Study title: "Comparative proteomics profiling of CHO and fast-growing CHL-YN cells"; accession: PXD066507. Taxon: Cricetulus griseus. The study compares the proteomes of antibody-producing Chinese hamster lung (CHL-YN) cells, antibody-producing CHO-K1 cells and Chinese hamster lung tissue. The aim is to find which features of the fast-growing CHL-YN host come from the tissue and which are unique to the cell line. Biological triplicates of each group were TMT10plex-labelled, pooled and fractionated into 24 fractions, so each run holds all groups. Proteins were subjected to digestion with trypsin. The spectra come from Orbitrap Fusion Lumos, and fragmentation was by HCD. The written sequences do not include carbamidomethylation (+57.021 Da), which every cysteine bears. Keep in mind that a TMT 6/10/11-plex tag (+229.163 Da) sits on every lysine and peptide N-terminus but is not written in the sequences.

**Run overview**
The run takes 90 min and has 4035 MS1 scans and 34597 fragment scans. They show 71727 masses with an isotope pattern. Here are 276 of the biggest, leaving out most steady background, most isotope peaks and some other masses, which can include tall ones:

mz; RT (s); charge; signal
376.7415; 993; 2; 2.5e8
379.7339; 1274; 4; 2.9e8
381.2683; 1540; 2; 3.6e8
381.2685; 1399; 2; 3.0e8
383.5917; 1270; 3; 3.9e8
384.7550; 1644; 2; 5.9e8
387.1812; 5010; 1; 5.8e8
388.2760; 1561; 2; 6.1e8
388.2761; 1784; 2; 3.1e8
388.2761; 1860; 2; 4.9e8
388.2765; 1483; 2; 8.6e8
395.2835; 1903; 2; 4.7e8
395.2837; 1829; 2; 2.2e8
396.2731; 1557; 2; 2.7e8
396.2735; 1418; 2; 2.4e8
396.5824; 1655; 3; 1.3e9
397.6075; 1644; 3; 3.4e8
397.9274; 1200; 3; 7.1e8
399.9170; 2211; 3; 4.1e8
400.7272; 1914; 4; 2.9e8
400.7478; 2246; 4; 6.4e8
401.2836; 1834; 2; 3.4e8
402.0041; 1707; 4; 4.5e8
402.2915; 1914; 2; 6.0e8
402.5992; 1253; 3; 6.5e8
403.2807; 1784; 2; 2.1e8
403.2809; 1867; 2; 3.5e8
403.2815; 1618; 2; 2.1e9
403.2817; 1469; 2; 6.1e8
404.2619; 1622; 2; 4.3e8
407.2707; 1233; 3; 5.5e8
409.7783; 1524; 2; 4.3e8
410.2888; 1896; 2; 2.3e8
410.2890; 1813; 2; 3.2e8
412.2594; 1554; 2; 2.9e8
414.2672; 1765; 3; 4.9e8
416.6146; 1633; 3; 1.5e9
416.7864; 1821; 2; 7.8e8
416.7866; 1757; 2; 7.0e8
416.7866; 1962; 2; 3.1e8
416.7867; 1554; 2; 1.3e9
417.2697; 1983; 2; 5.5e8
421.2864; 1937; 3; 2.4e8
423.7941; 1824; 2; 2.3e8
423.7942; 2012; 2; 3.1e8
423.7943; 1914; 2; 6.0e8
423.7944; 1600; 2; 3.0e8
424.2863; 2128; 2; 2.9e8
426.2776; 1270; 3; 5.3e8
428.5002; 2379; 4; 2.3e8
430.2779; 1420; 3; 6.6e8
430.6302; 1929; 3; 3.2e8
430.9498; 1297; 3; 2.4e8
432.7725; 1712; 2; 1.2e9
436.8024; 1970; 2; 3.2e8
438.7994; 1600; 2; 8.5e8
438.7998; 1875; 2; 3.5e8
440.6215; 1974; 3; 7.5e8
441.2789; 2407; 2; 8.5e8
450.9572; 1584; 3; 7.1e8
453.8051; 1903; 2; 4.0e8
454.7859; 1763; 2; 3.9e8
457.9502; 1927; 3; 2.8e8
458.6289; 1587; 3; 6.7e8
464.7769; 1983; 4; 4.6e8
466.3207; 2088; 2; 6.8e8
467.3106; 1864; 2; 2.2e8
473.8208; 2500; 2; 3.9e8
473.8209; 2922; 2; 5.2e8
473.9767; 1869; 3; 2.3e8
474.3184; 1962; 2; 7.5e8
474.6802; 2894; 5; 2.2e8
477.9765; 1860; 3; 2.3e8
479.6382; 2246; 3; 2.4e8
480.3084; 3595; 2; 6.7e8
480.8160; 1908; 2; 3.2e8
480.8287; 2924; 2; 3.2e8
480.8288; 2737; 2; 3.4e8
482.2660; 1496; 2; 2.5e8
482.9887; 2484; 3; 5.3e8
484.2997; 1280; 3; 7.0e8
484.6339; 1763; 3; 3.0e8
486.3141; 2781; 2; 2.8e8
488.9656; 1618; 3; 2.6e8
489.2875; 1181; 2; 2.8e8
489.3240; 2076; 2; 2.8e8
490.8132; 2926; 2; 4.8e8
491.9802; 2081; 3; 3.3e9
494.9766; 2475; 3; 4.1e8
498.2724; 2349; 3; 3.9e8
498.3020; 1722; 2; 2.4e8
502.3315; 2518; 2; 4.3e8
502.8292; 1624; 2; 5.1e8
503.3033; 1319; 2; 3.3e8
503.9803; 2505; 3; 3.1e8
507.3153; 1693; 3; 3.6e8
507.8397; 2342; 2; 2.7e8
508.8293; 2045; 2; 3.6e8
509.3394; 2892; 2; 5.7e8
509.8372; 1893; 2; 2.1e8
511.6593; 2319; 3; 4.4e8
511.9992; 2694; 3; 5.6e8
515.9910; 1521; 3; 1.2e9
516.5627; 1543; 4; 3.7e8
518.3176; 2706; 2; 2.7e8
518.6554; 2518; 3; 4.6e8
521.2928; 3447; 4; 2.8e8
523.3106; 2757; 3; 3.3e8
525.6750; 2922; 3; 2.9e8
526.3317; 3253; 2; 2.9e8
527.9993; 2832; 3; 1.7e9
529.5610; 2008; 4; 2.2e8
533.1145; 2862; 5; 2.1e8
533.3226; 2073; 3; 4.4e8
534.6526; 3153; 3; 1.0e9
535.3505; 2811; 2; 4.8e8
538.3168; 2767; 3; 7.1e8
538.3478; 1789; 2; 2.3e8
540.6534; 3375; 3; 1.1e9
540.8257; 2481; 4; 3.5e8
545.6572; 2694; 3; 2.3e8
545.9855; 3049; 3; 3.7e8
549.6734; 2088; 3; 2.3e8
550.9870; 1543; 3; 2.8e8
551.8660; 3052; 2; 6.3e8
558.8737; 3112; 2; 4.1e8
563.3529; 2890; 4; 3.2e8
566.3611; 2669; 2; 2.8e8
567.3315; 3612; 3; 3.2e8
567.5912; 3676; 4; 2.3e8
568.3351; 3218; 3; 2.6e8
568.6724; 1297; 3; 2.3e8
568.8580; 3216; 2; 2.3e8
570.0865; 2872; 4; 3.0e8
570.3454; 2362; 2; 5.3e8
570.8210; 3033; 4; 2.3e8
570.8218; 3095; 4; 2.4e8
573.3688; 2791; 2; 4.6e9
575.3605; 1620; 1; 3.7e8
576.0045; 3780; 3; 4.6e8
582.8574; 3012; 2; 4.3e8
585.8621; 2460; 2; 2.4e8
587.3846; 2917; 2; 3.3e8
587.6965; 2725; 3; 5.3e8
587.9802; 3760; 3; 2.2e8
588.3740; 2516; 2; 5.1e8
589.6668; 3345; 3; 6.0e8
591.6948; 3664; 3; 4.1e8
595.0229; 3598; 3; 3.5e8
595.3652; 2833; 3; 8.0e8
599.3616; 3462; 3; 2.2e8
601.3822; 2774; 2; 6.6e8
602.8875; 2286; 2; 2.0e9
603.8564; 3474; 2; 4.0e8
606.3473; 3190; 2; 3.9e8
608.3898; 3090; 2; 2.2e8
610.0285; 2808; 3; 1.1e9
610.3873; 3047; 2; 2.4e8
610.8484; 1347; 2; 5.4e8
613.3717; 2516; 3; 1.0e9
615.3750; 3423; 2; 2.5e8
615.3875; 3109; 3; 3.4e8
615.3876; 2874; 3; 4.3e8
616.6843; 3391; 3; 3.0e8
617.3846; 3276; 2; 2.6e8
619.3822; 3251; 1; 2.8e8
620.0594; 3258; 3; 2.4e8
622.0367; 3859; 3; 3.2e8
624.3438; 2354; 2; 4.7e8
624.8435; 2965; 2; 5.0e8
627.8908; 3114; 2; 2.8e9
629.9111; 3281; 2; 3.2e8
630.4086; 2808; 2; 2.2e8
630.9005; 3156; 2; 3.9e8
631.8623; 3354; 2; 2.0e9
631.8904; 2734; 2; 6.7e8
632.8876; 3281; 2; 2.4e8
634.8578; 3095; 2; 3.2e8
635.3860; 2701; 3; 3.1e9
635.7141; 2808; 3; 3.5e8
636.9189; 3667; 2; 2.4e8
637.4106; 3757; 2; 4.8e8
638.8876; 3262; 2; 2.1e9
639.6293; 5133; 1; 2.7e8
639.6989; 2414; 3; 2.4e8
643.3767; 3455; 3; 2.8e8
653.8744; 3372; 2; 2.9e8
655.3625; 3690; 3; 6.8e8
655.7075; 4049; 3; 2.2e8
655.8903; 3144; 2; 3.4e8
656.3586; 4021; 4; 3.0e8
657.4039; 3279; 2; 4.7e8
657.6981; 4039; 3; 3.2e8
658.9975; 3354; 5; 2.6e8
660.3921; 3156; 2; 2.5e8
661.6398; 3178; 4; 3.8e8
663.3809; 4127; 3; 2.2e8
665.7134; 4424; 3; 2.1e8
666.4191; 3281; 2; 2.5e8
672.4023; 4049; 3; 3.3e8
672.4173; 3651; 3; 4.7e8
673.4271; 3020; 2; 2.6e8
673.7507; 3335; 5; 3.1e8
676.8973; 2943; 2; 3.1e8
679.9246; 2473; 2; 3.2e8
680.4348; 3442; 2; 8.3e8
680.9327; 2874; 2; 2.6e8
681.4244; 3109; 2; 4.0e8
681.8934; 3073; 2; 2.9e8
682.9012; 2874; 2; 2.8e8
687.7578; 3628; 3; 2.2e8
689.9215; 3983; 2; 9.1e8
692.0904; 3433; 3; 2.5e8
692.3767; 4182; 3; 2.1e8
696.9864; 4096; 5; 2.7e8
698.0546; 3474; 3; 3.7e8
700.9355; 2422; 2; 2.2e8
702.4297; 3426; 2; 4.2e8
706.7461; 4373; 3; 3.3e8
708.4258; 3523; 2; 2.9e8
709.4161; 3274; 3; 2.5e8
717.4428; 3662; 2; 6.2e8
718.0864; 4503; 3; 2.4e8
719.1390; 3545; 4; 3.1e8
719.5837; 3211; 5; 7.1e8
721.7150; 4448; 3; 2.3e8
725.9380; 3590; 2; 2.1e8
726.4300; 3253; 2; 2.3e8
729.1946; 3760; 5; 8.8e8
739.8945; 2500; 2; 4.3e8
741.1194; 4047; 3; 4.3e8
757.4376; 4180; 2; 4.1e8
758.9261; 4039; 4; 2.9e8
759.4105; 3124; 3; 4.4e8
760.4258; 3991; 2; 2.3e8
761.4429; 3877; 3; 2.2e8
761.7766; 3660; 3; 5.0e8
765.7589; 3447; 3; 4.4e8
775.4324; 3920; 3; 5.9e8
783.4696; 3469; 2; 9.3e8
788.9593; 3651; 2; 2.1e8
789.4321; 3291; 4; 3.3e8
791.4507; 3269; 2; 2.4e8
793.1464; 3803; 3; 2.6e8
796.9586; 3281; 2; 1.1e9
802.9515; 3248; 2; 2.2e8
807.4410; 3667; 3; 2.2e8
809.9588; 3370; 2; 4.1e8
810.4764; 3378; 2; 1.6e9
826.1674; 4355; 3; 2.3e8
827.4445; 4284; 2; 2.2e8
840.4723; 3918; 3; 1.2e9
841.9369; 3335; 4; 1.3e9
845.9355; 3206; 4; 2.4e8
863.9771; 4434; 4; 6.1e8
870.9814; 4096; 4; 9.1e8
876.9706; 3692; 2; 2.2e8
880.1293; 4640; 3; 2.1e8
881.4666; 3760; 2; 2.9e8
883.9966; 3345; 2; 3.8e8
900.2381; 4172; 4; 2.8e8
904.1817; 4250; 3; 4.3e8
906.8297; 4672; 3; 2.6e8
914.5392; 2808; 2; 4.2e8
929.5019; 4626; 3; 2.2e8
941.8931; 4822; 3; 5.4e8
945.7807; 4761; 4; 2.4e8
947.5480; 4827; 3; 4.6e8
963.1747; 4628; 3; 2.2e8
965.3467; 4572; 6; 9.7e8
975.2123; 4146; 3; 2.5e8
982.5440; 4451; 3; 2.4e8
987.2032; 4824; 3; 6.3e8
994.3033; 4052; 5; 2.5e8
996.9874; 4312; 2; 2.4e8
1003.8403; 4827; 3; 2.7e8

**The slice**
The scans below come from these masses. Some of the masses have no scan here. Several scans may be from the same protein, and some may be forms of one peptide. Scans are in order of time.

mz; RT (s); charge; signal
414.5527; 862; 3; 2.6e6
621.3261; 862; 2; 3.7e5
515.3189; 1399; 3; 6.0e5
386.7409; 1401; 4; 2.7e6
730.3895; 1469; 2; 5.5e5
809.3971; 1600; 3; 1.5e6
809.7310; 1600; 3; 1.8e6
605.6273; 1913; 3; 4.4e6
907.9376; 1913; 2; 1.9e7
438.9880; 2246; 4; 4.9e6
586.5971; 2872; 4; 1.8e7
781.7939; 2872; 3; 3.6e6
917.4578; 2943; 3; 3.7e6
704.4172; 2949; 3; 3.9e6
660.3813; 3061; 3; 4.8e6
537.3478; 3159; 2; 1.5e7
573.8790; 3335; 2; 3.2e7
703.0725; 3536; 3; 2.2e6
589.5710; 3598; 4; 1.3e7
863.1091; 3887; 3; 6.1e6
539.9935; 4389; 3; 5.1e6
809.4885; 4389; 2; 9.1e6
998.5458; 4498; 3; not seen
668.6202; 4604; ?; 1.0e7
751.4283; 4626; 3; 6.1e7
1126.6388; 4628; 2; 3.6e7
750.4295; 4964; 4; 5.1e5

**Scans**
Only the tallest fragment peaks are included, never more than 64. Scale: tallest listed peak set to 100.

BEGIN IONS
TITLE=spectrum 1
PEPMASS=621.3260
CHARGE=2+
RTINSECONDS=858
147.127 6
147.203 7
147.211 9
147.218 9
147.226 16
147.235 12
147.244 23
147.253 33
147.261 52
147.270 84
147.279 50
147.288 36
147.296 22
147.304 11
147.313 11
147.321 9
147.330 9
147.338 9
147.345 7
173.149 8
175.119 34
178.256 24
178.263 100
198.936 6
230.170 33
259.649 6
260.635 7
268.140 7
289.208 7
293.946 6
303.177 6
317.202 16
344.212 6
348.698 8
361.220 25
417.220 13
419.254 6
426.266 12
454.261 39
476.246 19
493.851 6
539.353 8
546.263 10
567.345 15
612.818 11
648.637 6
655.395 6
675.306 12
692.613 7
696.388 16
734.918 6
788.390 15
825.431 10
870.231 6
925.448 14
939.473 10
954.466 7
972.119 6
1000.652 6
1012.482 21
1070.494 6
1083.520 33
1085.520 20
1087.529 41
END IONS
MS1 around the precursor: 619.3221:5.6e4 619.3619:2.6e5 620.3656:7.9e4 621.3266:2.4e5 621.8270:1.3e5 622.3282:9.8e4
Assignments:
m/z 175.12: y1 +R
m/z 303.18: y2 +Q
m/z 417.22: y3 +N
m/z 546.26: y4 +E
m/z 675.31: y5 +E
m/z 788.39: y6 +I
m/z 925.45: y7 +H
m/z 317.20: b1 +S
m/z 454.26: b2 +H
m/z 567.35: b3 +I
m/z 696.39: b4 +E
m/z 348.70: b4^2
m/z 825.43: b5 +E
m/z 939.47: b6 +N
m/z 289.21: a1
m/z 426.27: a2
m/z 539.35: a3
m/z 612.82: prec-NH3^2
m/z 230.17: cleaved tag
Ranked matches:
1) SHIEENQR 99%
Source protein: Regulator of microtubule dynamics protein 3 (Rmdn3, A0A8C2MC83)

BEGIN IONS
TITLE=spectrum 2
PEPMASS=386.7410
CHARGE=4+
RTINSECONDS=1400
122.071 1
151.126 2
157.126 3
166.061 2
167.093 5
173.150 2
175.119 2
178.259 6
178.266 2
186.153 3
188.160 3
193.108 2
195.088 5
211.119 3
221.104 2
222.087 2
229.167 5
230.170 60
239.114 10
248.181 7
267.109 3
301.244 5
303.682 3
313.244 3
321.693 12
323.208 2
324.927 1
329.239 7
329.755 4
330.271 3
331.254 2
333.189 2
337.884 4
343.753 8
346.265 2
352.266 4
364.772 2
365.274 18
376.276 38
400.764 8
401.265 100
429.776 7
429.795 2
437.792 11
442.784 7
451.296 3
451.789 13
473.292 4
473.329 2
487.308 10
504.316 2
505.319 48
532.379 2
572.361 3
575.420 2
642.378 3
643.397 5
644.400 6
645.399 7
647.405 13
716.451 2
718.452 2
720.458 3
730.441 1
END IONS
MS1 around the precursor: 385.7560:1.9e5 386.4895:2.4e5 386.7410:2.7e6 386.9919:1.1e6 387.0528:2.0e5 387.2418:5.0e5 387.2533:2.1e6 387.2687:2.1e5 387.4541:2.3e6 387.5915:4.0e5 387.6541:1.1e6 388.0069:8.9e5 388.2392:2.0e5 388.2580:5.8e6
Assignments:
m/z 376.28: y1 +K
m/z 505.32: y2 +E
m/z 642.38: y3 +H
m/z 321.69: y3^2
m/z 329.24: b1 +V
m/z 343.75: b2^2 +K
m/z 401.27: b3^2 +D
m/z 451.79: b4^2 +T
m/z 487.31: y2-H2O
m/z 442.78: b4-H2O^2
m/z 301.24: a1
m/z 211.12: internal-TH-CO
m/z 221.10: internal-TH-H2O
m/z 239.11: internal-TH
m/z 267.11: internal-HE
m/z 473.29: internal-KD
m/z 230.17: cleaved tag
Ranked matches:
1) VKDTHEK 99%
Source protein: Protein SON isoform X2 (Son, A0A9J7JPR0)

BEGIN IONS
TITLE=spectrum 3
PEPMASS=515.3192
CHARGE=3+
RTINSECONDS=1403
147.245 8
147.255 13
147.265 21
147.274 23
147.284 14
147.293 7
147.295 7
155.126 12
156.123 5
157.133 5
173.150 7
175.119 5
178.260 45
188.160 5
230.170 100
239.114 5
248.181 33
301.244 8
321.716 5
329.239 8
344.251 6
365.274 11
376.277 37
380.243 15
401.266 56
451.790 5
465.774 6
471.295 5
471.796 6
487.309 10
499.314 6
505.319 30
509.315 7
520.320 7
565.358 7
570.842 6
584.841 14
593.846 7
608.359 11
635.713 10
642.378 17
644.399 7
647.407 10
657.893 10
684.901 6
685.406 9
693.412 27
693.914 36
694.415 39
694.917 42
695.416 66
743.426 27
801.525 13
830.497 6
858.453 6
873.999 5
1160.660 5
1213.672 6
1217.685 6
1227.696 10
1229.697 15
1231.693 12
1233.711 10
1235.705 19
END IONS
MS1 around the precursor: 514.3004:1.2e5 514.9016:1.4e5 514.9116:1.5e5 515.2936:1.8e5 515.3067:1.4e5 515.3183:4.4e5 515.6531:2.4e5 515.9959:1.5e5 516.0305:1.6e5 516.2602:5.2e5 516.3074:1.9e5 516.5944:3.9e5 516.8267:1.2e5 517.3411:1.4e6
Same neutral mass as scan 2, at another charge and at about the same time. Shared peaks include that scan's b1, b3^2, b4^2, y1, y2 and y3.
Assignments:
m/z 376.28: y1 +K
m/z 505.32: y2 +E
m/z 642.38: y3 +H
m/z 743.43: y4 +T
m/z 858.45: y5 +D
m/z 608.36: y6^2 +K
m/z 329.24: b1 +V
m/z 801.53: b3 +KD
m/z 401.27: b3^2
m/z 451.79: b4^2 +T
m/z 520.32: b5^2 +H
m/z 584.84: b6^2 +E
m/z 487.31: y2-H2O
m/z 301.24: a1
m/z 509.32: prec-H2O^3
m/z 230.17: cleaved tag
Ranked matches:
1) VKDTHEK 99%
Source protein: Protein SON isoform X2 (Son, A0A9J7JPR0)

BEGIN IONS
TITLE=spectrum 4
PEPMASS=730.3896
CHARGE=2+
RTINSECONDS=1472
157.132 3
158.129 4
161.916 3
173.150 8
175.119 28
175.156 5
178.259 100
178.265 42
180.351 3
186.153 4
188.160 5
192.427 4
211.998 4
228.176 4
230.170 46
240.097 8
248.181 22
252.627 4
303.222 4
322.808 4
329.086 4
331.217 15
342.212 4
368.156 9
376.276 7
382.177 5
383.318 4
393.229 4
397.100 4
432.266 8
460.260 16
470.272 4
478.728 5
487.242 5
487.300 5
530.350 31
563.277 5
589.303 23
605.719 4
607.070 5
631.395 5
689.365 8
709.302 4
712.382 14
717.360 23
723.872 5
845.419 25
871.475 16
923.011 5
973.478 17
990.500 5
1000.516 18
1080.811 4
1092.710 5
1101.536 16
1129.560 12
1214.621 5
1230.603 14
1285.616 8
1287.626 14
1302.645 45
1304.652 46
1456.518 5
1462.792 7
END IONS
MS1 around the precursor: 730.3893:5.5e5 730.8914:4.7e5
Assignments:
m/z 175.12: y1 +R
m/z 487.30: y4 +QLA
m/z 871.48: y7 +QQQ
m/z 1000.52: y8 +E
m/z 1129.56: y9 +E
m/z 331.22: b1 +T
m/z 460.26: b2 +E
m/z 589.30: b3 +E
m/z 717.36: b4 +Q
m/z 845.42: b5 +Q
m/z 973.48: b6 +Q
m/z 1101.54: b7 +Q
m/z 1214.62: b8 +L
m/z 342.21: y3-NH3
m/z 470.27: y4-NH3
m/z 303.22: a1
m/z 432.27: a2
m/z 689.37: a4
m/z 230.17: cleaved tag
Ranked matches:
1) TEEQQQQLAR 99%
Source protein: Tumor necrosis factor alpha-induced protein 2 (Tnfaip2, A0A9J7G0A6)

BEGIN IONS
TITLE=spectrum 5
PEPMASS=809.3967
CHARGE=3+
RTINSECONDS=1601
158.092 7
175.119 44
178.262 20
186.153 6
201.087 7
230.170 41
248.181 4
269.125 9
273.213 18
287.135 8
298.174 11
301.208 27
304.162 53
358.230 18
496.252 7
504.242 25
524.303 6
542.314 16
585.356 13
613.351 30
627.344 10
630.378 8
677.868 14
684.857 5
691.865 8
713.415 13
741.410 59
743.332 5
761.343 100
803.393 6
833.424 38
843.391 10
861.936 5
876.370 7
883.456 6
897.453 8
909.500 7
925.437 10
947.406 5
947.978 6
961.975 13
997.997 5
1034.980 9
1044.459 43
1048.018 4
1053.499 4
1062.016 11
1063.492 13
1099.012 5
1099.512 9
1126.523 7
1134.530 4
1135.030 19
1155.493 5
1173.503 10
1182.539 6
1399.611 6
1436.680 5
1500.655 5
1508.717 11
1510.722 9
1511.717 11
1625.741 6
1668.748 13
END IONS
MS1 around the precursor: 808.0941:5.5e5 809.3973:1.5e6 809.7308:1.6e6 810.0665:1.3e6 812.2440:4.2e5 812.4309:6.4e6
Assignments:
m/z 175.12: y1 +R
m/z 304.16: y2 +E
m/z 504.24: y4 +AE
m/z 761.34: y7 +GAE
m/z 876.37: y8 +D
m/z 947.41: y9 +A
m/z 1044.46: y10 +P
m/z 1173.50: y11 +E
m/z 843.39: y16^2
m/z 1034.98: y20^2
m/z 1063.49: y21^2 +G
m/z 301.21: b1 +A
m/z 358.23: b2 +G
m/z 542.31: b4 +PS
m/z 613.35: b5 +A
m/z 741.41: b6 +Q
m/z 909.50: b8 +PA
m/z 627.34: b11^2 +TSR
m/z 691.87: b12^2 +E
m/z 833.42: b15^2 +PAD
m/z 861.94: b16^2 +G
m/z 897.45: b17^2 +A
m/z 961.98: b18^2 +E
m/z 1062.02: b20^2 +AE
m/z 158.09: y1-NH3
m/z 287.14: y2-NH3
m/z 743.33: y7-H2O
m/z 1155.49: y11-H2O
m/z 1399.61: y13-NH3
m/z 1500.66: y14-NH3
m/z 1668.75: y16-NH3
m/z 524.30: b4-H2O
m/z 1053.50: b20-NH3^2
m/z 273.21: a1
m/z 585.36: a5
m/z 713.42: a6
m/z 803.39: prec-H2O^3
m/z 201.09: internal-AE
m/z 230.17: cleaved tag
Ranked matches:
1) AGPSAQPATSREPADGAEAEER 99%
Source protein: RIKEN cDNA 5031439G07 gene (Kiaa0930, A0A8C2LE99)

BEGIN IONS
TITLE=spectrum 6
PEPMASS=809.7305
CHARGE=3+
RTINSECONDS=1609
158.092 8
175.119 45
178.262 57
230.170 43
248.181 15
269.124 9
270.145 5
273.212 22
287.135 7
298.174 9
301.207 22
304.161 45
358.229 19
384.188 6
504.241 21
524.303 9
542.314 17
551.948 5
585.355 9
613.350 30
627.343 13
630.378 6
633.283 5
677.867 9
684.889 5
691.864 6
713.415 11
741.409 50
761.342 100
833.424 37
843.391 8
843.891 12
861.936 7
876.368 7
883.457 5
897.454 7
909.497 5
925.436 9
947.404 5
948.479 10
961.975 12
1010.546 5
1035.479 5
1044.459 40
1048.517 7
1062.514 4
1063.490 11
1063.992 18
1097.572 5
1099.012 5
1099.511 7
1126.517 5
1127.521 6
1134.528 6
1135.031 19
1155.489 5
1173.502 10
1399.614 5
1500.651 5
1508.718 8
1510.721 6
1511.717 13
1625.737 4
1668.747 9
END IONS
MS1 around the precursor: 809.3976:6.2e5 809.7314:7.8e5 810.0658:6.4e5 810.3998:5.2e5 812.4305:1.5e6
Assignments:
m/z 175.12: y1 +R
m/z 304.16: y2 +E
m/z 504.24: y4 +AE
m/z 633.28: y5 +E
m/z 761.34: y7 +GA
m/z 876.37: y8 +D
m/z 947.40: y9 +A
m/z 1044.46: y10 +P
m/z 1173.50: y11 +E
m/z 843.39: y16^2
m/z 1063.49: y21^2
m/z 301.21: b1 +A
m/z 358.23: b2 +G
m/z 542.31: b4 +PS
m/z 613.35: b5 +A
m/z 741.41: b6 +Q
m/z 909.50: b8 +PA
m/z 1010.55: b9 +T
m/z 1097.57: b10 +S
m/z 627.34: b11^2 +R
m/z 691.86: b12^2 +E
m/z 833.42: b15^2 +PAD
m/z 861.94: b16^2 +G
m/z 897.45: b17^2 +A
m/z 961.98: b18^2 +E
m/z 158.09: y1-NH3
m/z 287.14: y2-NH3
m/z 1155.49: y11-H2O
m/z 1399.61: y13-NH3
m/z 1500.65: y14-NH3
m/z 1668.75: y16-NH3
m/z 524.30: b4-H2O
m/z 273.21: a1
m/z 585.36: a5
m/z 713.42: a6
m/z 270.15: internal-PAT
m/z 384.19: internal-PSAQ
m/z 230.17: cleaved tag
m/z 843.89: y16^2+i
m/z 1063.99: y21^2+i
Ranked matches:
1) AGPSAQPATSREPADGAEAEER via the M+1 peak 99%
Source protein: RIKEN cDNA 5031439G07 gene (Kiaa0930, A0A8C2LE99)

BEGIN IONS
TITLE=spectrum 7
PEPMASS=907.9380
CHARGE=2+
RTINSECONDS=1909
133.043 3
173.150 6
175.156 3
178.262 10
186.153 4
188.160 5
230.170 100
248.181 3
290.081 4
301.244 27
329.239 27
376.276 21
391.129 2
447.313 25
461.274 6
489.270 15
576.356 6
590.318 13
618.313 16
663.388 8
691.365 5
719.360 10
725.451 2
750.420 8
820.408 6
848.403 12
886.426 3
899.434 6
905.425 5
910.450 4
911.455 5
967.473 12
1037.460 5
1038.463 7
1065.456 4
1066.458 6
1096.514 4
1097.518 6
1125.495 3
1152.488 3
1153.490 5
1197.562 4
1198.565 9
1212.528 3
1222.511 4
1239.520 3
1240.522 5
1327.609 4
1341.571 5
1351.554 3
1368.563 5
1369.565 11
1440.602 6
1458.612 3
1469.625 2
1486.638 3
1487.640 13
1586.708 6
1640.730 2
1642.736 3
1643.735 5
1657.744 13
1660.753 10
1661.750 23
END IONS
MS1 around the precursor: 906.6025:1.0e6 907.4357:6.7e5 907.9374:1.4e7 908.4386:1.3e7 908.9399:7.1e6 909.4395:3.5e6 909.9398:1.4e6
Assignments:
m/z 376.28: y1 +K
m/z 447.31: y2 +A
m/z 576.36: y3 +E
m/z 663.39: y4 +S
m/z 750.42: y5 +S
m/z 910.45: y6 +C
m/z 967.47: y7 +G
m/z 1096.51: y8 +E
m/z 1197.56: y9 +T
m/z 1486.64: y11 +CE
m/z 329.24: b1 +V
m/z 489.27: b2 +C
m/z 618.31: b3 +E
m/z 719.36: b4 +T
m/z 848.40: b5 +E
m/z 905.43: b6 +G
m/z 1065.46: b7 +C
m/z 1152.49: b8 +S
m/z 1239.52: b9 +S
m/z 1368.56: b10 +E
m/z 301.24: a1
m/z 461.27: a2
m/z 590.32: a3
m/z 691.37: a4
m/z 820.41: a5
m/z 1037.46: a7
m/z 290.08: internal-CE
m/z 391.13: internal-CET
m/z 133.04: imm. C(cam)
m/z 230.17: cleaved tag
m/z 911.46: y6+i
m/z 1038.46: a7+i
Ranked matches:
1) VCETEGCSSEAK 99%
Source protein: Methionine aminopeptidase (Metap1, A0A8C2LI40)

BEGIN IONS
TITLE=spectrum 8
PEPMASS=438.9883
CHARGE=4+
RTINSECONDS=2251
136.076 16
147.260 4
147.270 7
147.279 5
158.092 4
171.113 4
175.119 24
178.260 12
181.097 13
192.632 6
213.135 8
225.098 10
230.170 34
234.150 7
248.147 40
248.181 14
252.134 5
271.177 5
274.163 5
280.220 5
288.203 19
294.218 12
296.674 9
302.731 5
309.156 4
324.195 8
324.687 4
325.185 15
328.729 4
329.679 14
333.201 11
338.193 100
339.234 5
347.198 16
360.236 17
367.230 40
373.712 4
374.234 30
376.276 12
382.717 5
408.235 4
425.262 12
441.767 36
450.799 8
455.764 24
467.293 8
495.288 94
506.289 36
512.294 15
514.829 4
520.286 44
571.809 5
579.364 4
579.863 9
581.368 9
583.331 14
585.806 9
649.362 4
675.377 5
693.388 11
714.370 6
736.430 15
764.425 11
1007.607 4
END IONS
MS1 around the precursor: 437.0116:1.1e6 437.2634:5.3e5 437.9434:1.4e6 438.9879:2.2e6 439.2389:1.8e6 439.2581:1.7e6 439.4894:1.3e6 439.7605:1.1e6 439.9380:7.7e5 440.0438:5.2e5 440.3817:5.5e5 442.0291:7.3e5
Assignments:
m/z 175.12: y1 +R
m/z 288.20: y2 +L
m/z 425.26: y3 +H
m/z 213.14: y3^2
m/z 512.29: y4 +S
m/z 583.33: y5 +A
m/z 714.37: y6 +M
m/z 294.22: b1^2 +K
m/z 374.23: b2^2 +C
m/z 455.76: b3^2 +Y
m/z 520.29: b4^2 +E
m/z 585.81: b5^2 +M
m/z 158.09: y1-NH3
m/z 271.18: y2-NH3
m/z 408.24: y3-NH3
m/z 136.08: imm. Y
m/z 230.17: cleaved tag
Ranked matches:
1) KCYEMASHLR 99%
Source protein: Profilin (Pfn1, A0A3L7GNI5)

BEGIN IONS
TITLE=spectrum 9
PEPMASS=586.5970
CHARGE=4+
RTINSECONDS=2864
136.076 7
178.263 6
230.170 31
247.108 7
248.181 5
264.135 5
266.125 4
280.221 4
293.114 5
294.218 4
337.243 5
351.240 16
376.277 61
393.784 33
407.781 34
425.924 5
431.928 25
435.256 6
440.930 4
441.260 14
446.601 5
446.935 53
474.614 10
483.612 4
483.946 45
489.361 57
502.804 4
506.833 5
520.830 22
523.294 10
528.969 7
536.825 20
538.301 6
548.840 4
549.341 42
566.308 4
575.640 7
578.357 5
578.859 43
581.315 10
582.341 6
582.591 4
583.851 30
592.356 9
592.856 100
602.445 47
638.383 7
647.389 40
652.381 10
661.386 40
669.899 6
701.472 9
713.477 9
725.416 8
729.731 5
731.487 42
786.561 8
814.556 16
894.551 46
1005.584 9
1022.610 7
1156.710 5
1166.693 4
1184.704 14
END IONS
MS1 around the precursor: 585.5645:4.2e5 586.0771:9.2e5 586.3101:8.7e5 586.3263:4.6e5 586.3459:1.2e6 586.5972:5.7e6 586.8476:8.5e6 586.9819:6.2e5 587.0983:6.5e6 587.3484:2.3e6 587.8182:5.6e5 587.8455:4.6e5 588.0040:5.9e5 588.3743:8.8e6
Assignments:
m/z 376.28: y1 +K
m/z 489.36: y2 +L
m/z 602.45: y3 +L
m/z 731.49: y4 +E
m/z 894.55: y5 +Y
m/z 1022.61: y6 +Q
m/z 294.22: b1^2 +K
m/z 701.47: b2 +N
m/z 351.24: b2^2
m/z 814.56: b3 +I
m/z 407.78: b3^2
m/z 520.83: b5^2 +PE
m/z 549.34: b6^2 +G
m/z 1184.70: b7 +S
m/z 592.86: b7^2
m/z 661.39: b8^2 +H
m/z 441.26: b8^3
m/z 725.42: b9^2 +Q
m/z 483.95: b9^3
m/z 538.30: b10^3 +Y
m/z 581.32: b11^3 +E
m/z 713.48: y4-H2O
m/z 1005.58: y6-NH3
m/z 502.80: y6-H2O^2
m/z 1166.69: b7-H2O
m/z 583.85: b7-H2O^2
m/z 652.38: b8-H2O^2
m/z 786.56: a3
m/z 1156.71: a7
m/z 582.34: prec-NH3^4
m/z 266.13: internal-HQ
m/z 293.11: internal-YE
m/z 136.08: imm. Y
m/z 230.17: cleaved tag
m/z 582.59: prec-NH3^4+i
Ranked matches:
1) KNIPEGSHQYELLK 99%
Source protein: Mps one binder kinase activator-like 1B-like protein (H671_8g19566, A0A061HWR2)

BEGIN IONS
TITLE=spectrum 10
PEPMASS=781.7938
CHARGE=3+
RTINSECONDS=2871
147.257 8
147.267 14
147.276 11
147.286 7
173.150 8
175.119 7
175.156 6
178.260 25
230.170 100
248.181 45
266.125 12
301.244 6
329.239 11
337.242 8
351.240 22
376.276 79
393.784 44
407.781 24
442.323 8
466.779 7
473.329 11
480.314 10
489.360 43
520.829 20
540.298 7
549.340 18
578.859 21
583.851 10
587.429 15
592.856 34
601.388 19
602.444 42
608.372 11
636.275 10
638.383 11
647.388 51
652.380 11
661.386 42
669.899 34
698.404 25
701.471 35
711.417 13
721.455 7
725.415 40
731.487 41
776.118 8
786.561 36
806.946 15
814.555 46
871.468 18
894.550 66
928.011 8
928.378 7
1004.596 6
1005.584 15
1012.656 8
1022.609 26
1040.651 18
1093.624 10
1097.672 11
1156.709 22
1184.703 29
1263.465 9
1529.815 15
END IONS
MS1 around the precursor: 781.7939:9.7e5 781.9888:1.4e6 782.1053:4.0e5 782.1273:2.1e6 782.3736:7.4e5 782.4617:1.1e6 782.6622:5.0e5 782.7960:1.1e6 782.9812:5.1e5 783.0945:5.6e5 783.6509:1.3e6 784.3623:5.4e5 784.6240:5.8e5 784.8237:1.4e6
The same neutral mass as scan 9, in a different charge state and at about the same time. Recurring here: that scan's b8^2, b9^2, y1, y2, y3, y4, y5 and y6.
Assignments:
m/z 376.28: y1 +K
m/z 489.36: y2 +L
m/z 602.44: y3 +L
m/z 731.49: y4 +E
m/z 894.55: y5 +Y
m/z 1022.61: y6 +Q
m/z 1529.82: y11
m/z 587.43: b1 +K
m/z 701.47: b2 +N
m/z 351.24: b2^2
m/z 814.56: b3 +I
m/z 407.78: b3^2
m/z 1040.65: b5 +PE
m/z 520.83: b5^2
m/z 1097.67: b6 +G
m/z 549.34: b6^2
m/z 1184.70: b7 +S
m/z 592.86: b7^2
m/z 661.39: b8^2 +H
m/z 725.42: b9^2 +Q
m/z 806.95: b10^2 +Y
m/z 871.47: b11^2 +E
m/z 928.01: b12^2 +L
m/z 1004.60: y6-H2O
m/z 1005.58: y6-NH3
m/z 583.85: b7-H2O^2
m/z 652.38: b8-H2O^2
m/z 786.56: a3
m/z 1012.66: a5
m/z 1156.71: a7
m/z 776.12: prec-NH3^3
m/z 266.13: internal-HQ
m/z 636.28: internal-PEGSHQ
m/z 230.17: cleaved tag
Ranked matches:
1) KNIPEGSHQYELLK 99%
Source protein: Mps one binder kinase activator-like 1B-like protein (H671_8g19566, A0A061HWR2)

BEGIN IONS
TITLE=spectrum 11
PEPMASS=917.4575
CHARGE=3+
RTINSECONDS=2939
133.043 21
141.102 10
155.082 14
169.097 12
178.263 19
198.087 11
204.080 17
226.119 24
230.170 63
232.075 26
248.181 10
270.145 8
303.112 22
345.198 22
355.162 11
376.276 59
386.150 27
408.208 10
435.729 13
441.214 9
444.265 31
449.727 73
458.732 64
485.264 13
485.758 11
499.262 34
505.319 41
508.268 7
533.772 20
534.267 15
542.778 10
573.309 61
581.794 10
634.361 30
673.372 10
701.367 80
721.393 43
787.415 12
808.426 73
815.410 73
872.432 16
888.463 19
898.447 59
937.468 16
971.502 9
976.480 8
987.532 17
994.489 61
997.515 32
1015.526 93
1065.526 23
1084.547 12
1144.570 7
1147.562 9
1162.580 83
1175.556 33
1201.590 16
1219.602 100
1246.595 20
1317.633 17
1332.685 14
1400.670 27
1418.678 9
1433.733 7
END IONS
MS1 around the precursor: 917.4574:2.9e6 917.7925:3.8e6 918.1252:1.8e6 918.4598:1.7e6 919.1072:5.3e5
Assignments:
m/z 376.28: y1 +K
m/z 505.32: y2 +E
m/z 634.36: y3 +E
m/z 721.39: y4 +S
m/z 808.43: y5 +S
m/z 937.47: y6 +E
m/z 994.49: y7 +G
m/z 1065.53: y8 +A
m/z 1162.58: y9 +P
m/z 581.79: y9^2
m/z 1219.60: y10 +G
m/z 1332.69: y11 +I
m/z 1433.73: y12 +T
m/z 345.20: b1 +D
m/z 444.27: b2 +V
m/z 573.31: b3 +E
m/z 701.37: b4 +Q
m/z 815.41: b5 +N
m/z 1015.53: b7 +TV
m/z 1175.56: b8 +C
m/z 1246.60: b9 +A
m/z 1317.63: b10 +A
m/z 1418.68: b11 +T
m/z 976.48: y7-H2O
m/z 1144.57: y9-H2O
m/z 1201.59: y10-H2O
m/z 898.45: b6-H2O
m/z 997.52: b7-H2O
m/z 1400.67: b11-H2O
m/z 673.37: a4
m/z 787.42: a5
m/z 987.53: a7
m/z 1147.56: a8
m/z 141.10: internal-PA-CO
m/z 155.08: internal-GP
m/z 169.10: internal-PA
m/z 204.08: internal-CA-CO
m/z 226.12: internal-GPA
m/z 232.08: internal-CA
m/z 303.11: internal-CAA
m/z 355.16: internal-PAGE
m/z 133.04: imm. C(cam)
m/z 230.17: cleaved tag
Ranked matches:
1) DVEQNTVCAATIGPAGESSEEK 99%
Source protein: Protein SON isoform X2 (Son, A0A9J7JPR0)

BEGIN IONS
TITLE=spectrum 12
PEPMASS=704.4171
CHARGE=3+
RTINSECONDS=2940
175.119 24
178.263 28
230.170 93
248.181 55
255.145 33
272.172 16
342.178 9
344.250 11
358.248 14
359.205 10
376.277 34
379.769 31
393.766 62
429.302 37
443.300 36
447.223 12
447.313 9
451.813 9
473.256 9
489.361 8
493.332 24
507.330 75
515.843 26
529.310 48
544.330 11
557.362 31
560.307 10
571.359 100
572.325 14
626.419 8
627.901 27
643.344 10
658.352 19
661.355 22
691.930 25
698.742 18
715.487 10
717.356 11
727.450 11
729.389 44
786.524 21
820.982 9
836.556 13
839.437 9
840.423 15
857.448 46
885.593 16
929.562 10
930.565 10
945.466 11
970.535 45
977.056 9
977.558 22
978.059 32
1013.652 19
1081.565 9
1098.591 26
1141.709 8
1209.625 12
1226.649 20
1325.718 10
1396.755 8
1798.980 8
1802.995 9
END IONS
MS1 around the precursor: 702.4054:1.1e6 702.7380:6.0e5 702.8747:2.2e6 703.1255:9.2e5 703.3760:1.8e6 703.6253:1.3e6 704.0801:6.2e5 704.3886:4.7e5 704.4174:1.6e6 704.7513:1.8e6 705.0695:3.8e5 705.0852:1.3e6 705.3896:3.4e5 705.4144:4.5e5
Assignments:
m/z 175.12: y1 +R
m/z 272.17: y2 +P
m/z 359.21: y3 +S
m/z 529.31: y5 +GL
m/z 658.35: y6 +E
m/z 729.39: y7 +A
m/z 857.45: y8 +Q
m/z 970.54: y9 +L
m/z 1098.59: y10 +Q
m/z 1226.65: y11 +Q
m/z 1325.72: y12 +V
m/z 1396.76: y13 +A
m/z 715.49: b3 +GKA
m/z 358.25: b3^2
m/z 786.52: b4 +A
m/z 393.77: b4^2
m/z 885.59: b5 +V
m/z 443.30: b5^2
m/z 1013.65: b6 +Q
m/z 507.33: b6^2
m/z 1141.71: b7 +Q
m/z 571.36: b7^2
m/z 627.90: b8^2 +L
m/z 691.93: b9^2 +Q
m/z 727.45: b10^2 +A
m/z 255.15: y2-NH3
m/z 342.18: y3-NH3
m/z 839.44: y8-H2O
m/z 840.42: y8-NH3
m/z 1081.57: y10-NH3
m/z 1209.63: y11-NH3
m/z 698.74: prec-NH3^3
m/z 429.30: internal-KA
m/z 230.17: cleaved tag
Ranked matches:
1) GKAAVQQLQAEGLSPR 99%
Source protein: Carbonyl reductase (NADPH) (CHCR2, Q924V2)

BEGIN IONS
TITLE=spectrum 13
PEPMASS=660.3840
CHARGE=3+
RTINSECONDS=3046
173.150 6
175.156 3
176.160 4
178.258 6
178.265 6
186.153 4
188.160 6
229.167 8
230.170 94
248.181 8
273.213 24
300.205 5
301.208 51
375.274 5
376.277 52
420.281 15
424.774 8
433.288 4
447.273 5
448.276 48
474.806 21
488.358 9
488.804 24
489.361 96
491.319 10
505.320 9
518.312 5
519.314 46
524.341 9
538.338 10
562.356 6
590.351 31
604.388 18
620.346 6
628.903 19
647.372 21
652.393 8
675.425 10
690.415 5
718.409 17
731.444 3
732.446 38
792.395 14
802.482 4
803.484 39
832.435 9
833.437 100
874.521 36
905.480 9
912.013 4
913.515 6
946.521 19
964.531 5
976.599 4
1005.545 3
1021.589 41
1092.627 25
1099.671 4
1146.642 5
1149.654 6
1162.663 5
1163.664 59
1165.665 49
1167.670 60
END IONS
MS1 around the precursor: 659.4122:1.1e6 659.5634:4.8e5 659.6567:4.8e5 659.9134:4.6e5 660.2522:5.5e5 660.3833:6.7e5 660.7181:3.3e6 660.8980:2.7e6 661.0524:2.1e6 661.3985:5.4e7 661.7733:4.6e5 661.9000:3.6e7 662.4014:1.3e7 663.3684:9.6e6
Assignments: none
Ranked matches: not identified

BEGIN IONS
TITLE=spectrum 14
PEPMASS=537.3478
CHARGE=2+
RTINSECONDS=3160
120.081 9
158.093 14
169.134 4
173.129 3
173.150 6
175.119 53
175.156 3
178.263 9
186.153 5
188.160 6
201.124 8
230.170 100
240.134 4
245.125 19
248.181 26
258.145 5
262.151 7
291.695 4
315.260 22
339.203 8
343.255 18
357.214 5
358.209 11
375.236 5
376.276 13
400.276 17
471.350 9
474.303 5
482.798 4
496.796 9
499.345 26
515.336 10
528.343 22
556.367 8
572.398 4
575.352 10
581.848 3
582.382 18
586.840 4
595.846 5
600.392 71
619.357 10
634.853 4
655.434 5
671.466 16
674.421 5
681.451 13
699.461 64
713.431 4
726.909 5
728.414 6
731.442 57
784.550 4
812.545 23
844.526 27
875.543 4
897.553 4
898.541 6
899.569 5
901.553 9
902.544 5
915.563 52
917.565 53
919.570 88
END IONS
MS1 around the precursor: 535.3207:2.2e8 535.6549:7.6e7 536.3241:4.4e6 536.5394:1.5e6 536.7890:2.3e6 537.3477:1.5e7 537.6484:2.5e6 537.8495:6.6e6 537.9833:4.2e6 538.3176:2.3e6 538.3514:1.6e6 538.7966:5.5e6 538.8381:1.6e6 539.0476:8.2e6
Assignments:
m/z 175.12: y1 +R
m/z 262.15: y2 +S
m/z 375.24: y3 +L
m/z 474.30: y4 +V
m/z 575.35: y5 +T
m/z 674.42: y6 +V
m/z 731.44: y7 +G
m/z 343.26: b1 +I
m/z 400.28: b2 +G
m/z 499.35: b3 +V
m/z 600.39: b4 +T
m/z 699.46: b5 +V
m/z 812.55: b6 +L
m/z 899.57: b7 +S
m/z 158.09: y1-NH3
m/z 245.13: y2-NH3
m/z 358.21: y3-NH3
m/z 713.43: y7-H2O
m/z 582.38: b4-H2O
m/z 681.45: b5-H2O
m/z 315.26: a1
m/z 471.35: a3
m/z 572.40: a4
m/z 671.47: a5
m/z 784.55: a6
m/z 528.34: prec-H2O^2
m/z 173.13: internal-VT-CO
m/z 201.12: internal-VT
m/z 240.13: internal-GVT-H2O
m/z 258.15: internal-GVT
m/z 357.21: internal-GVTV
m/z 230.17: cleaved tag
Ranked matches:
1) IGVTVLSR 65%
2) LGVTVLSR 30%
Source protein: Carbonyl reductase (NADPH) (CHCR2, Q924V2)

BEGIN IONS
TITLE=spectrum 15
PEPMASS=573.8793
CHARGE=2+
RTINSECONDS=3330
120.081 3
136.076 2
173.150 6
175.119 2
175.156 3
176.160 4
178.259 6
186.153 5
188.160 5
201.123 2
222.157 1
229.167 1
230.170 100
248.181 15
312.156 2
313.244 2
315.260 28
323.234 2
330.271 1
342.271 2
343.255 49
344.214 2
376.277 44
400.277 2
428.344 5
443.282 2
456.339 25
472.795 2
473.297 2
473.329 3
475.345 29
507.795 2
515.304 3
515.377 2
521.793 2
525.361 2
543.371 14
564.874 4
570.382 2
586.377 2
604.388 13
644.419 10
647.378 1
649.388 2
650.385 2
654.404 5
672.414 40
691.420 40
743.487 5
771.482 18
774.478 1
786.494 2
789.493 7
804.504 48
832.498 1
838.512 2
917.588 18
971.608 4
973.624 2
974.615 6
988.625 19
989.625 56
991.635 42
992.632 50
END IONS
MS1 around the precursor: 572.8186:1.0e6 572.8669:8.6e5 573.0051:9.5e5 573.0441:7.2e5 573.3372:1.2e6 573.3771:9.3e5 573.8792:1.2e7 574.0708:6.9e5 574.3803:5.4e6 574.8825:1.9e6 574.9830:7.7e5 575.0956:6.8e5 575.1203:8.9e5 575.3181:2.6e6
Assignments: none
Ranked matches: none found

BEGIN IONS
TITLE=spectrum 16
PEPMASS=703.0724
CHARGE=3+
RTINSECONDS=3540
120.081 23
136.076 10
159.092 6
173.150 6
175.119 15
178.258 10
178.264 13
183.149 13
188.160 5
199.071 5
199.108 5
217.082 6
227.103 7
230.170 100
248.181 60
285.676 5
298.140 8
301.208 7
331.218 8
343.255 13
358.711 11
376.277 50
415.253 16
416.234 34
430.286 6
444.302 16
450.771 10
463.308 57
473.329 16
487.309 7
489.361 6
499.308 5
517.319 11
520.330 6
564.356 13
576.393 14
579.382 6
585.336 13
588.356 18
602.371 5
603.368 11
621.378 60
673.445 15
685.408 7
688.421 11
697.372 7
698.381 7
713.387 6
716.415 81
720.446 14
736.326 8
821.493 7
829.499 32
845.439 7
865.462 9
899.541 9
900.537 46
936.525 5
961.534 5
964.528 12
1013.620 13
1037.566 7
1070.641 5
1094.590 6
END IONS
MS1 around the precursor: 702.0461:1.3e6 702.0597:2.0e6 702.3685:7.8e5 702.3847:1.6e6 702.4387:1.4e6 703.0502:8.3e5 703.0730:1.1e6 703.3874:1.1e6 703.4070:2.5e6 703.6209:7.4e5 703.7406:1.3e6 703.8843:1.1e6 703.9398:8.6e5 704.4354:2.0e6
Assignments:
m/z 376.28: y1 +K
m/z 463.31: y2 +S
m/z 564.36: y3 +T
m/z 621.38: y4 +G
m/z 720.45: y5 +V
m/z 821.49: y6 +T
m/z 936.53: y7 +D
m/z 1037.57: y8 +T
m/z 1094.59: y9 +G
m/z 430.29: b2 +SL
m/z 517.32: b3 +S
m/z 588.36: b4 +A
m/z 716.42: b5 +Q
m/z 829.50: b6 +L
m/z 900.54: b7 +A
m/z 1013.62: b8 +L
m/z 1070.64: b9 +G
m/z 603.37: y4-H2O
m/z 499.31: b3-H2O
m/z 688.42: a5
m/z 199.07: internal-TD-H2O
m/z 217.08: internal-TD
m/z 230.17: cleaved tag
Ranked matches:
1) SLSAQLALGTDTVGTSK 98%
Source protein: Protein SON isoform X2 (Son, A0A9J7JPR0)

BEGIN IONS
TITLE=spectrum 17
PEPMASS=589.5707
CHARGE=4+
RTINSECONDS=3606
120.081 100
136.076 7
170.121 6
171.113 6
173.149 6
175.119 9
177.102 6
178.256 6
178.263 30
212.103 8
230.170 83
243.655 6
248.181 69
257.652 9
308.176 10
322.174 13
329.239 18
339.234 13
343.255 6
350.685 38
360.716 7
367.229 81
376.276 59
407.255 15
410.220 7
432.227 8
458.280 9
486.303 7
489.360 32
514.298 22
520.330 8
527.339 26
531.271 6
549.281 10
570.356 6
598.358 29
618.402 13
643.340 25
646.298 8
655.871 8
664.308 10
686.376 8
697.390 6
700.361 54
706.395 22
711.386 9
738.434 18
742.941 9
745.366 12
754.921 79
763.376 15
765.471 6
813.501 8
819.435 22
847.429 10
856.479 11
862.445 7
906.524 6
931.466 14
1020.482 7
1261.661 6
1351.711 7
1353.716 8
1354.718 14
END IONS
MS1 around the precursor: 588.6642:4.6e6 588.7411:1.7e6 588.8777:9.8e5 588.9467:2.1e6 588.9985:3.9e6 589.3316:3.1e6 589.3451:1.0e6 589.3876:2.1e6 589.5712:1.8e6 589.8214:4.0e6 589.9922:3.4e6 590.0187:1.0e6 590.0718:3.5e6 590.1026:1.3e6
Assignments: none
Ranked matches: no confident match

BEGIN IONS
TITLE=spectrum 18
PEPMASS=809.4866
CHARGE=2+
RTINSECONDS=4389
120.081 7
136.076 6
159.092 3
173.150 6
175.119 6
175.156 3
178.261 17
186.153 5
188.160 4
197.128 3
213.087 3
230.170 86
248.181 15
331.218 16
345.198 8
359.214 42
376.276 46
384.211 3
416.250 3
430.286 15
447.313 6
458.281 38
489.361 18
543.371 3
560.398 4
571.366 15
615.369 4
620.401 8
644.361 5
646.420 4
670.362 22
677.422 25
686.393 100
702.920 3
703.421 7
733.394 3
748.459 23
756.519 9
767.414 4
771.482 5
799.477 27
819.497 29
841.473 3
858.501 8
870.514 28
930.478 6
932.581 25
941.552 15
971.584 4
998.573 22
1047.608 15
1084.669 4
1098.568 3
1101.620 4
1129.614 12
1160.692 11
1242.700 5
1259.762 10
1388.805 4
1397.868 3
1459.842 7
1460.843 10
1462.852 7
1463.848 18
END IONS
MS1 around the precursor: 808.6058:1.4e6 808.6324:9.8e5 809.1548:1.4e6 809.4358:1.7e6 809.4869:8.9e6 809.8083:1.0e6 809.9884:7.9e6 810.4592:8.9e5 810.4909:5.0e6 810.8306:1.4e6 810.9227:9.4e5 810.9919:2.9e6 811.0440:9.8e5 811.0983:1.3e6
Assignments:
m/z 376.28: y1 +K
m/z 489.36: y2 +I
m/z 620.40: y3 +M
m/z 677.42: y4 +G
m/z 748.46: y5 +A
m/z 819.50: y6 +A
m/z 932.58: y7 +I
m/z 1047.61: y8 +D
m/z 1160.69: y9 +L
m/z 1259.76: y10 +V
m/z 359.21: b1 +E
m/z 458.28: b2 +V
m/z 571.37: b3 +L
m/z 686.39: b4 +D
m/z 799.48: b5 +I
m/z 870.51: b6 +A
m/z 941.55: b7 +A
m/z 998.57: b8 +G
m/z 1129.61: b9 +M
m/z 1242.70: b10 +I
m/z 331.22: a1
m/z 430.29: a2
m/z 543.37: a3
m/z 771.48: a5
m/z 1101.62: a9
m/z 230.17: cleaved tag
Ranked matches:
1) EVLDIAAGMIK 99%
Source protein: Methionine aminopeptidase (Metap1, A0A8C2LI40)

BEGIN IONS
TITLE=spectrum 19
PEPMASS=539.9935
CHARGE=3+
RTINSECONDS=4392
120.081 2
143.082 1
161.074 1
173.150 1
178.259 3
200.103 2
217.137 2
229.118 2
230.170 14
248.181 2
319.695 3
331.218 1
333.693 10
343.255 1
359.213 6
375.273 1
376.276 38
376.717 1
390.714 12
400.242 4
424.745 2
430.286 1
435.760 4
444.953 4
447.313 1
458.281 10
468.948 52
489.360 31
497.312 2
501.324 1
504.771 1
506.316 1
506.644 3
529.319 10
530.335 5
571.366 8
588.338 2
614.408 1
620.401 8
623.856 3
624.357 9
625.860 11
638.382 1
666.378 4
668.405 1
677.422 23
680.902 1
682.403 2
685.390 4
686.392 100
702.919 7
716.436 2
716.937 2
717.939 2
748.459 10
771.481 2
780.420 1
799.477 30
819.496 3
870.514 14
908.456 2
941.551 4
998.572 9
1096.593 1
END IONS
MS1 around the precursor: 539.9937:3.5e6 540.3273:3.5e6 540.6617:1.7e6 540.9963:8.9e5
The same neutral mass as scan 18, in a different charge state and at about the same time. Shared peaks include scan 18's b7, b8, y1, y2, y3, y4, y5 and y6.
Assignments:
m/z 376.28: y1 +K
m/z 489.36: y2 +I
m/z 620.40: y3 +M
m/z 677.42: y4 +G
m/z 748.46: y5 +A
m/z 819.50: y6 +A
m/z 359.21: b1 +E
m/z 458.28: b2 +V
m/z 571.37: b3 +L
m/z 686.39: b4 +D
m/z 799.48: b5 +I
m/z 870.51: b6 +A
m/z 941.55: b7 +A
m/z 998.57: b8 +G
m/z 331.22: a1
m/z 430.29: a2
m/z 771.48: a5
m/z 143.08: internal-AA
m/z 200.10: internal-AAG
m/z 229.12: internal-LD
m/z 230.17: cleaved tag
Ranked matches:
1) EVLDIAAGMIK 99%
Source protein: Methionine aminopeptidase (Metap1, A0A8C2LI40)

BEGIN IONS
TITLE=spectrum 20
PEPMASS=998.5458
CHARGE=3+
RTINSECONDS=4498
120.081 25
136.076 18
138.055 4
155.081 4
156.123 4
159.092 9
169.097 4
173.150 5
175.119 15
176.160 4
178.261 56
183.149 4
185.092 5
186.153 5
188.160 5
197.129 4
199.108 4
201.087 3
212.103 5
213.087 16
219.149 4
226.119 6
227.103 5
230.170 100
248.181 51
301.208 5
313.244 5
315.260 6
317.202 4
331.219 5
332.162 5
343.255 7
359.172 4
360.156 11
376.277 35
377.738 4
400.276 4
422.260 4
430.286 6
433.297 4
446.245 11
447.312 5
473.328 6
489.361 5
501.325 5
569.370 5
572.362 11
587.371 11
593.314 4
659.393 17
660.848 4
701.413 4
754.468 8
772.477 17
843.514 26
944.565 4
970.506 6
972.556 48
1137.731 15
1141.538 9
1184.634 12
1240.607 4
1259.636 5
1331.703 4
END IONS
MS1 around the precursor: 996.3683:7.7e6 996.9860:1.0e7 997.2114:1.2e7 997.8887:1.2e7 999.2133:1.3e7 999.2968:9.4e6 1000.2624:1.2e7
Assignments:
m/z 175.12: y1 +R
m/z 1137.73: y8
m/z 569.37: y8^2
m/z 331.22: b1 +T
m/z 446.25: b2 +N(deam)
m/z 593.31: b3 +F
m/z 1141.54: b8
m/z 1240.61: b9 +V
m/z 120.08: imm. F
m/z 230.17: cleaved tag
Ranked matches:
1) TN(deam)FFGTQDVCTELLPLIKPQGR 65%
Source protein: Carbonyl reductase (NADPH) (CHCR2, Q924V2), if the peptide is right

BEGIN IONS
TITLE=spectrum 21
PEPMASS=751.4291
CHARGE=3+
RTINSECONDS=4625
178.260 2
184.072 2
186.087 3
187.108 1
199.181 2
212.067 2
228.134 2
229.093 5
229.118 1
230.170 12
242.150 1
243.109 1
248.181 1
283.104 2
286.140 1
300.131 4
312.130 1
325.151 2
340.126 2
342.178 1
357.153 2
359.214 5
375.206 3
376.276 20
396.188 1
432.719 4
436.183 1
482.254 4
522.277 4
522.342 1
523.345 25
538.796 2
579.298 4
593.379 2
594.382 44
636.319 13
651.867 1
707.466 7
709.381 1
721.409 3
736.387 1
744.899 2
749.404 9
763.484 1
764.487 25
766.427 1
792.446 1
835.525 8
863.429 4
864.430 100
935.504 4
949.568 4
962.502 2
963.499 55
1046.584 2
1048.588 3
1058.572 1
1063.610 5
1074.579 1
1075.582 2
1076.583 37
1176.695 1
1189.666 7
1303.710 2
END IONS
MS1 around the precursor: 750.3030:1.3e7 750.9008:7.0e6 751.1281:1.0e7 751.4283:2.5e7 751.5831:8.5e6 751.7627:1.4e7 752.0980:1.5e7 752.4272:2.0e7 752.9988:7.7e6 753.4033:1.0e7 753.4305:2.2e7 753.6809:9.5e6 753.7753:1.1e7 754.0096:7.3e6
Assignments:
m/z 376.28: y1 +K
m/z 523.35: y2 +F
m/z 594.38: y3 +A
m/z 707.47: y4 +I
m/z 764.49: y5 +G
m/z 835.53: y6 +A
m/z 949.57: y7 +N
m/z 1063.61: y8 +N
m/z 1176.70: y9 +I
m/z 359.21: b1 +E
m/z 522.28: b2 +Y
m/z 579.30: b3 +G
m/z 636.32: b4 +G
m/z 749.40: b5 +L
m/z 864.43: b6 +D
m/z 963.50: b7 +V
m/z 1076.58: b8 +L
m/z 1189.67: b9 +I
m/z 1303.71: b10 +N
m/z 1046.58: y8-NH3
m/z 1058.57: b8-H2O
m/z 721.41: a5
m/z 935.50: a7
m/z 1048.59: a8
m/z 186.09: internal-NA
m/z 228.13: internal-IN
m/z 229.09: internal-NN
m/z 229.12: internal-LD
m/z 242.15: internal-AGI
m/z 243.11: internal-NAG
m/z 286.14: internal-GLD
m/z 300.13: internal-NNA
m/z 342.18: internal-INN
m/z 357.15: internal-NNAG
m/z 230.17: cleaved tag
Ranked matches:
1) EYGGLDVLINNAGIAFK 99%
Source protein: Carbonyl reductase (NADPH) (CHCR2, Q924V2)

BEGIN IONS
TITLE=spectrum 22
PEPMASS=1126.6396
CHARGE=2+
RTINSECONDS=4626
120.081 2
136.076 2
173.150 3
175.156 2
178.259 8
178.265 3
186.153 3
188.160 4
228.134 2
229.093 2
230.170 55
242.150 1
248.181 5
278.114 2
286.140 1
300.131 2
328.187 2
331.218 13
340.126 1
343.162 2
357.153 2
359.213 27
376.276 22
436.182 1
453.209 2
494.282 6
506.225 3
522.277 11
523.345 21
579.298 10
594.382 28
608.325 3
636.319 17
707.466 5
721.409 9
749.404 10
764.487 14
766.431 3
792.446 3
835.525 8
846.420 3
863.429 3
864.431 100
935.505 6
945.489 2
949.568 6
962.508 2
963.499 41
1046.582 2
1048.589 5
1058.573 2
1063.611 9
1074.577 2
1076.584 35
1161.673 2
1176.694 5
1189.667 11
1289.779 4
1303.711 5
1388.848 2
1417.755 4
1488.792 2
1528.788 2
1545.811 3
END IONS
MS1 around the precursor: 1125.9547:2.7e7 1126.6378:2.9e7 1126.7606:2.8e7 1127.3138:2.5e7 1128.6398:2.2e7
Same neutral mass as scan 21, in a different charge state and at about the same time. Shared peaks include scan 21's y2, y3, y4, y5, y6, y7, y8 and y9.
Assignments:
m/z 376.28: y1 +K
m/z 523.35: y2 +F
m/z 594.38: y3 +A
m/z 707.47: y4 +I
m/z 764.49: y5 +G
m/z 835.53: y6 +A
m/z 949.57: y7 +N
m/z 1063.61: y8 +N
m/z 1176.69: y9 +I
m/z 1289.78: y10 +L
m/z 1388.85: y11 +V
m/z 359.21: b1 +E
m/z 522.28: b2 +Y
m/z 579.30: b3 +G
m/z 636.32: b4 +G
m/z 749.40: b5 +L
m/z 864.43: b6 +D
m/z 963.50: b7 +V
m/z 1076.58: b8 +L
m/z 1189.67: b9 +I
m/z 1303.71: b10 +N
m/z 1417.76: b11 +N
m/z 1488.79: b12 +A
m/z 1545.81: b13 +G
m/z 1046.58: y8-NH3
m/z 846.42: b6-H2O
m/z 945.49: b7-H2O
m/z 1058.57: b8-H2O
m/z 1528.79: b13-NH3
m/z 331.22: a1
m/z 494.28: a2
m/z 608.33: a4
m/z 721.41: a5
m/z 935.51: a7
m/z 1048.59: a8
m/z 1161.67: a9
m/z 228.13: internal-IN
m/z 229.09: internal-NN
m/z 242.15: internal-AGI
m/z 278.11: internal-YGG
m/z 286.14: internal-GLD
m/z 300.13: internal-NNA
m/z 328.19: internal-LDV
m/z 343.16: internal-GGLD
m/z 357.15: internal-NNAG
m/z 120.08: imm. F
m/z 136.08: imm. Y
m/z 230.17: cleaved tag
Ranked matches:
1) EYGGLDVLINNAGIAFK 99%
Source protein: Carbonyl reductase (NADPH) (CHCR2, Q924V2)

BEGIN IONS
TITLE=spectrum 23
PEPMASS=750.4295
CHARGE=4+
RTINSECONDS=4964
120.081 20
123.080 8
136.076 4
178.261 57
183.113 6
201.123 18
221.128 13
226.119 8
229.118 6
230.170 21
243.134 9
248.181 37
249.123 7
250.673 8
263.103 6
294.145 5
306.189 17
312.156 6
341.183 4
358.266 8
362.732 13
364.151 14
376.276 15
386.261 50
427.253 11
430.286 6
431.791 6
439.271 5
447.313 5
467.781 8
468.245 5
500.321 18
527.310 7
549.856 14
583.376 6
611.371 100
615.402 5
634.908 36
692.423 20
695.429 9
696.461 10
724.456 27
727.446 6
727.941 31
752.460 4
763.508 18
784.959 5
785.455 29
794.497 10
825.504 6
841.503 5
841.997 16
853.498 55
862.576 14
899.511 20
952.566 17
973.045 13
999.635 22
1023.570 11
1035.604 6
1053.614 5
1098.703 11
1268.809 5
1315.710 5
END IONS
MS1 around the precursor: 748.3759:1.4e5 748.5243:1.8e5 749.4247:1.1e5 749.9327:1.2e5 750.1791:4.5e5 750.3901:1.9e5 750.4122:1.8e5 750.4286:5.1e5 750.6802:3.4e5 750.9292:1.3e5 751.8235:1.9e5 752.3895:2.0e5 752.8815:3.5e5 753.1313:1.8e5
Assignments: none
Ranked matches: not identified

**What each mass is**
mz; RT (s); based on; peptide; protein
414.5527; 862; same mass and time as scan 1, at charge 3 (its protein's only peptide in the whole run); SHIEENQR; Rmdn3 (rests on one peptide)
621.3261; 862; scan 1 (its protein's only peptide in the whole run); SHIEENQR; Rmdn3 (rests on one peptide)
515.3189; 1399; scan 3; VKDTHEK; Son
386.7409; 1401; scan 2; VKDTHEK; Son
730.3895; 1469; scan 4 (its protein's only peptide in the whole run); TEEQQQQLAR; Tnfaip2 (rests on one peptide)
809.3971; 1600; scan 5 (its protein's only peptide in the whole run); AGPSAQPATSREPADGAEAEER; RIKEN cDNA 5031439G07 gene (A0A8C2LE99) (rests on one peptide)
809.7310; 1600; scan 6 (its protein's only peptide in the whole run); AGPSAQPATSREPADGAEAEER via the M+1 peak; RIKEN cDNA 5031439G07 gene (A0A8C2LE99) (rests on one peptide)
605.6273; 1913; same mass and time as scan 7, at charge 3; VCETEGCSSEAK; Metap1
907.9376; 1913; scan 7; VCETEGCSSEAK; Metap1
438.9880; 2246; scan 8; KCYEMASHLR; Pfn1
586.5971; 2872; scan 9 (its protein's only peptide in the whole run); KNIPEGSHQYELLK; Mps one binder kinase activator-like 1B-like protein (A0A061HWR2) (rests on one peptide)
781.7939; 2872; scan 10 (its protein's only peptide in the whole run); KNIPEGSHQYELLK; Mps one binder kinase activator-like 1B-like protein (A0A061HWR2) (rests on one peptide)
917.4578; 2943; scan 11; DVEQNTVCAATIGPAGESSEEK; Son
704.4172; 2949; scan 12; GKAAVQQLQAEGLSPR; CHCR2
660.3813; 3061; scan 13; unknown; -
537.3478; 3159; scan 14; IGVTVLSR (I or L uncertain); CHCR2
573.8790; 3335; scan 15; unknown; -
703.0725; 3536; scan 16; SLSAQLALGTDTVGTSK; Son
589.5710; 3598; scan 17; unknown; -
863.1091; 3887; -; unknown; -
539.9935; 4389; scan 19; EVLDIAAGMIK; Metap1
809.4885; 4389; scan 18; EVLDIAAGMIK; Metap1
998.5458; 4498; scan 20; TN(deam)FFGTQDVCTELLPLIKPQGR (uncertain); CHCR2, if the peptide is right
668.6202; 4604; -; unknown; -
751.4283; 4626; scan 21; EYGGLDVLINNAGIAFK; CHCR2
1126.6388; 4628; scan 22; EYGGLDVLINNAGIAFK; CHCR2
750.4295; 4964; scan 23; unknown; -

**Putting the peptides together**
- Scans 2, 3, 11 and 16: 3 peptides of Protein SON isoform X2 (Son, A0A9J7JPR0). These scans cover residues 1569-1590, 1617-1633 and 1817-1823 of its 2480 residues.
- Scans 7, 18 and 19: 2 peptides of Methionine aminopeptidase (Metap1, A0A8C2LI40). These scans cover residues 8-19 and 148-158 of its 386 residues.
- Scans 12, 14, 21 and 22: 3 peptides of Carbonyl reductase (NADPH) (CHCR2, Q924V2). These scans cover residues 43-58, 80-96 and 199-206 of its 277 residues. Scan 20 may belong here too.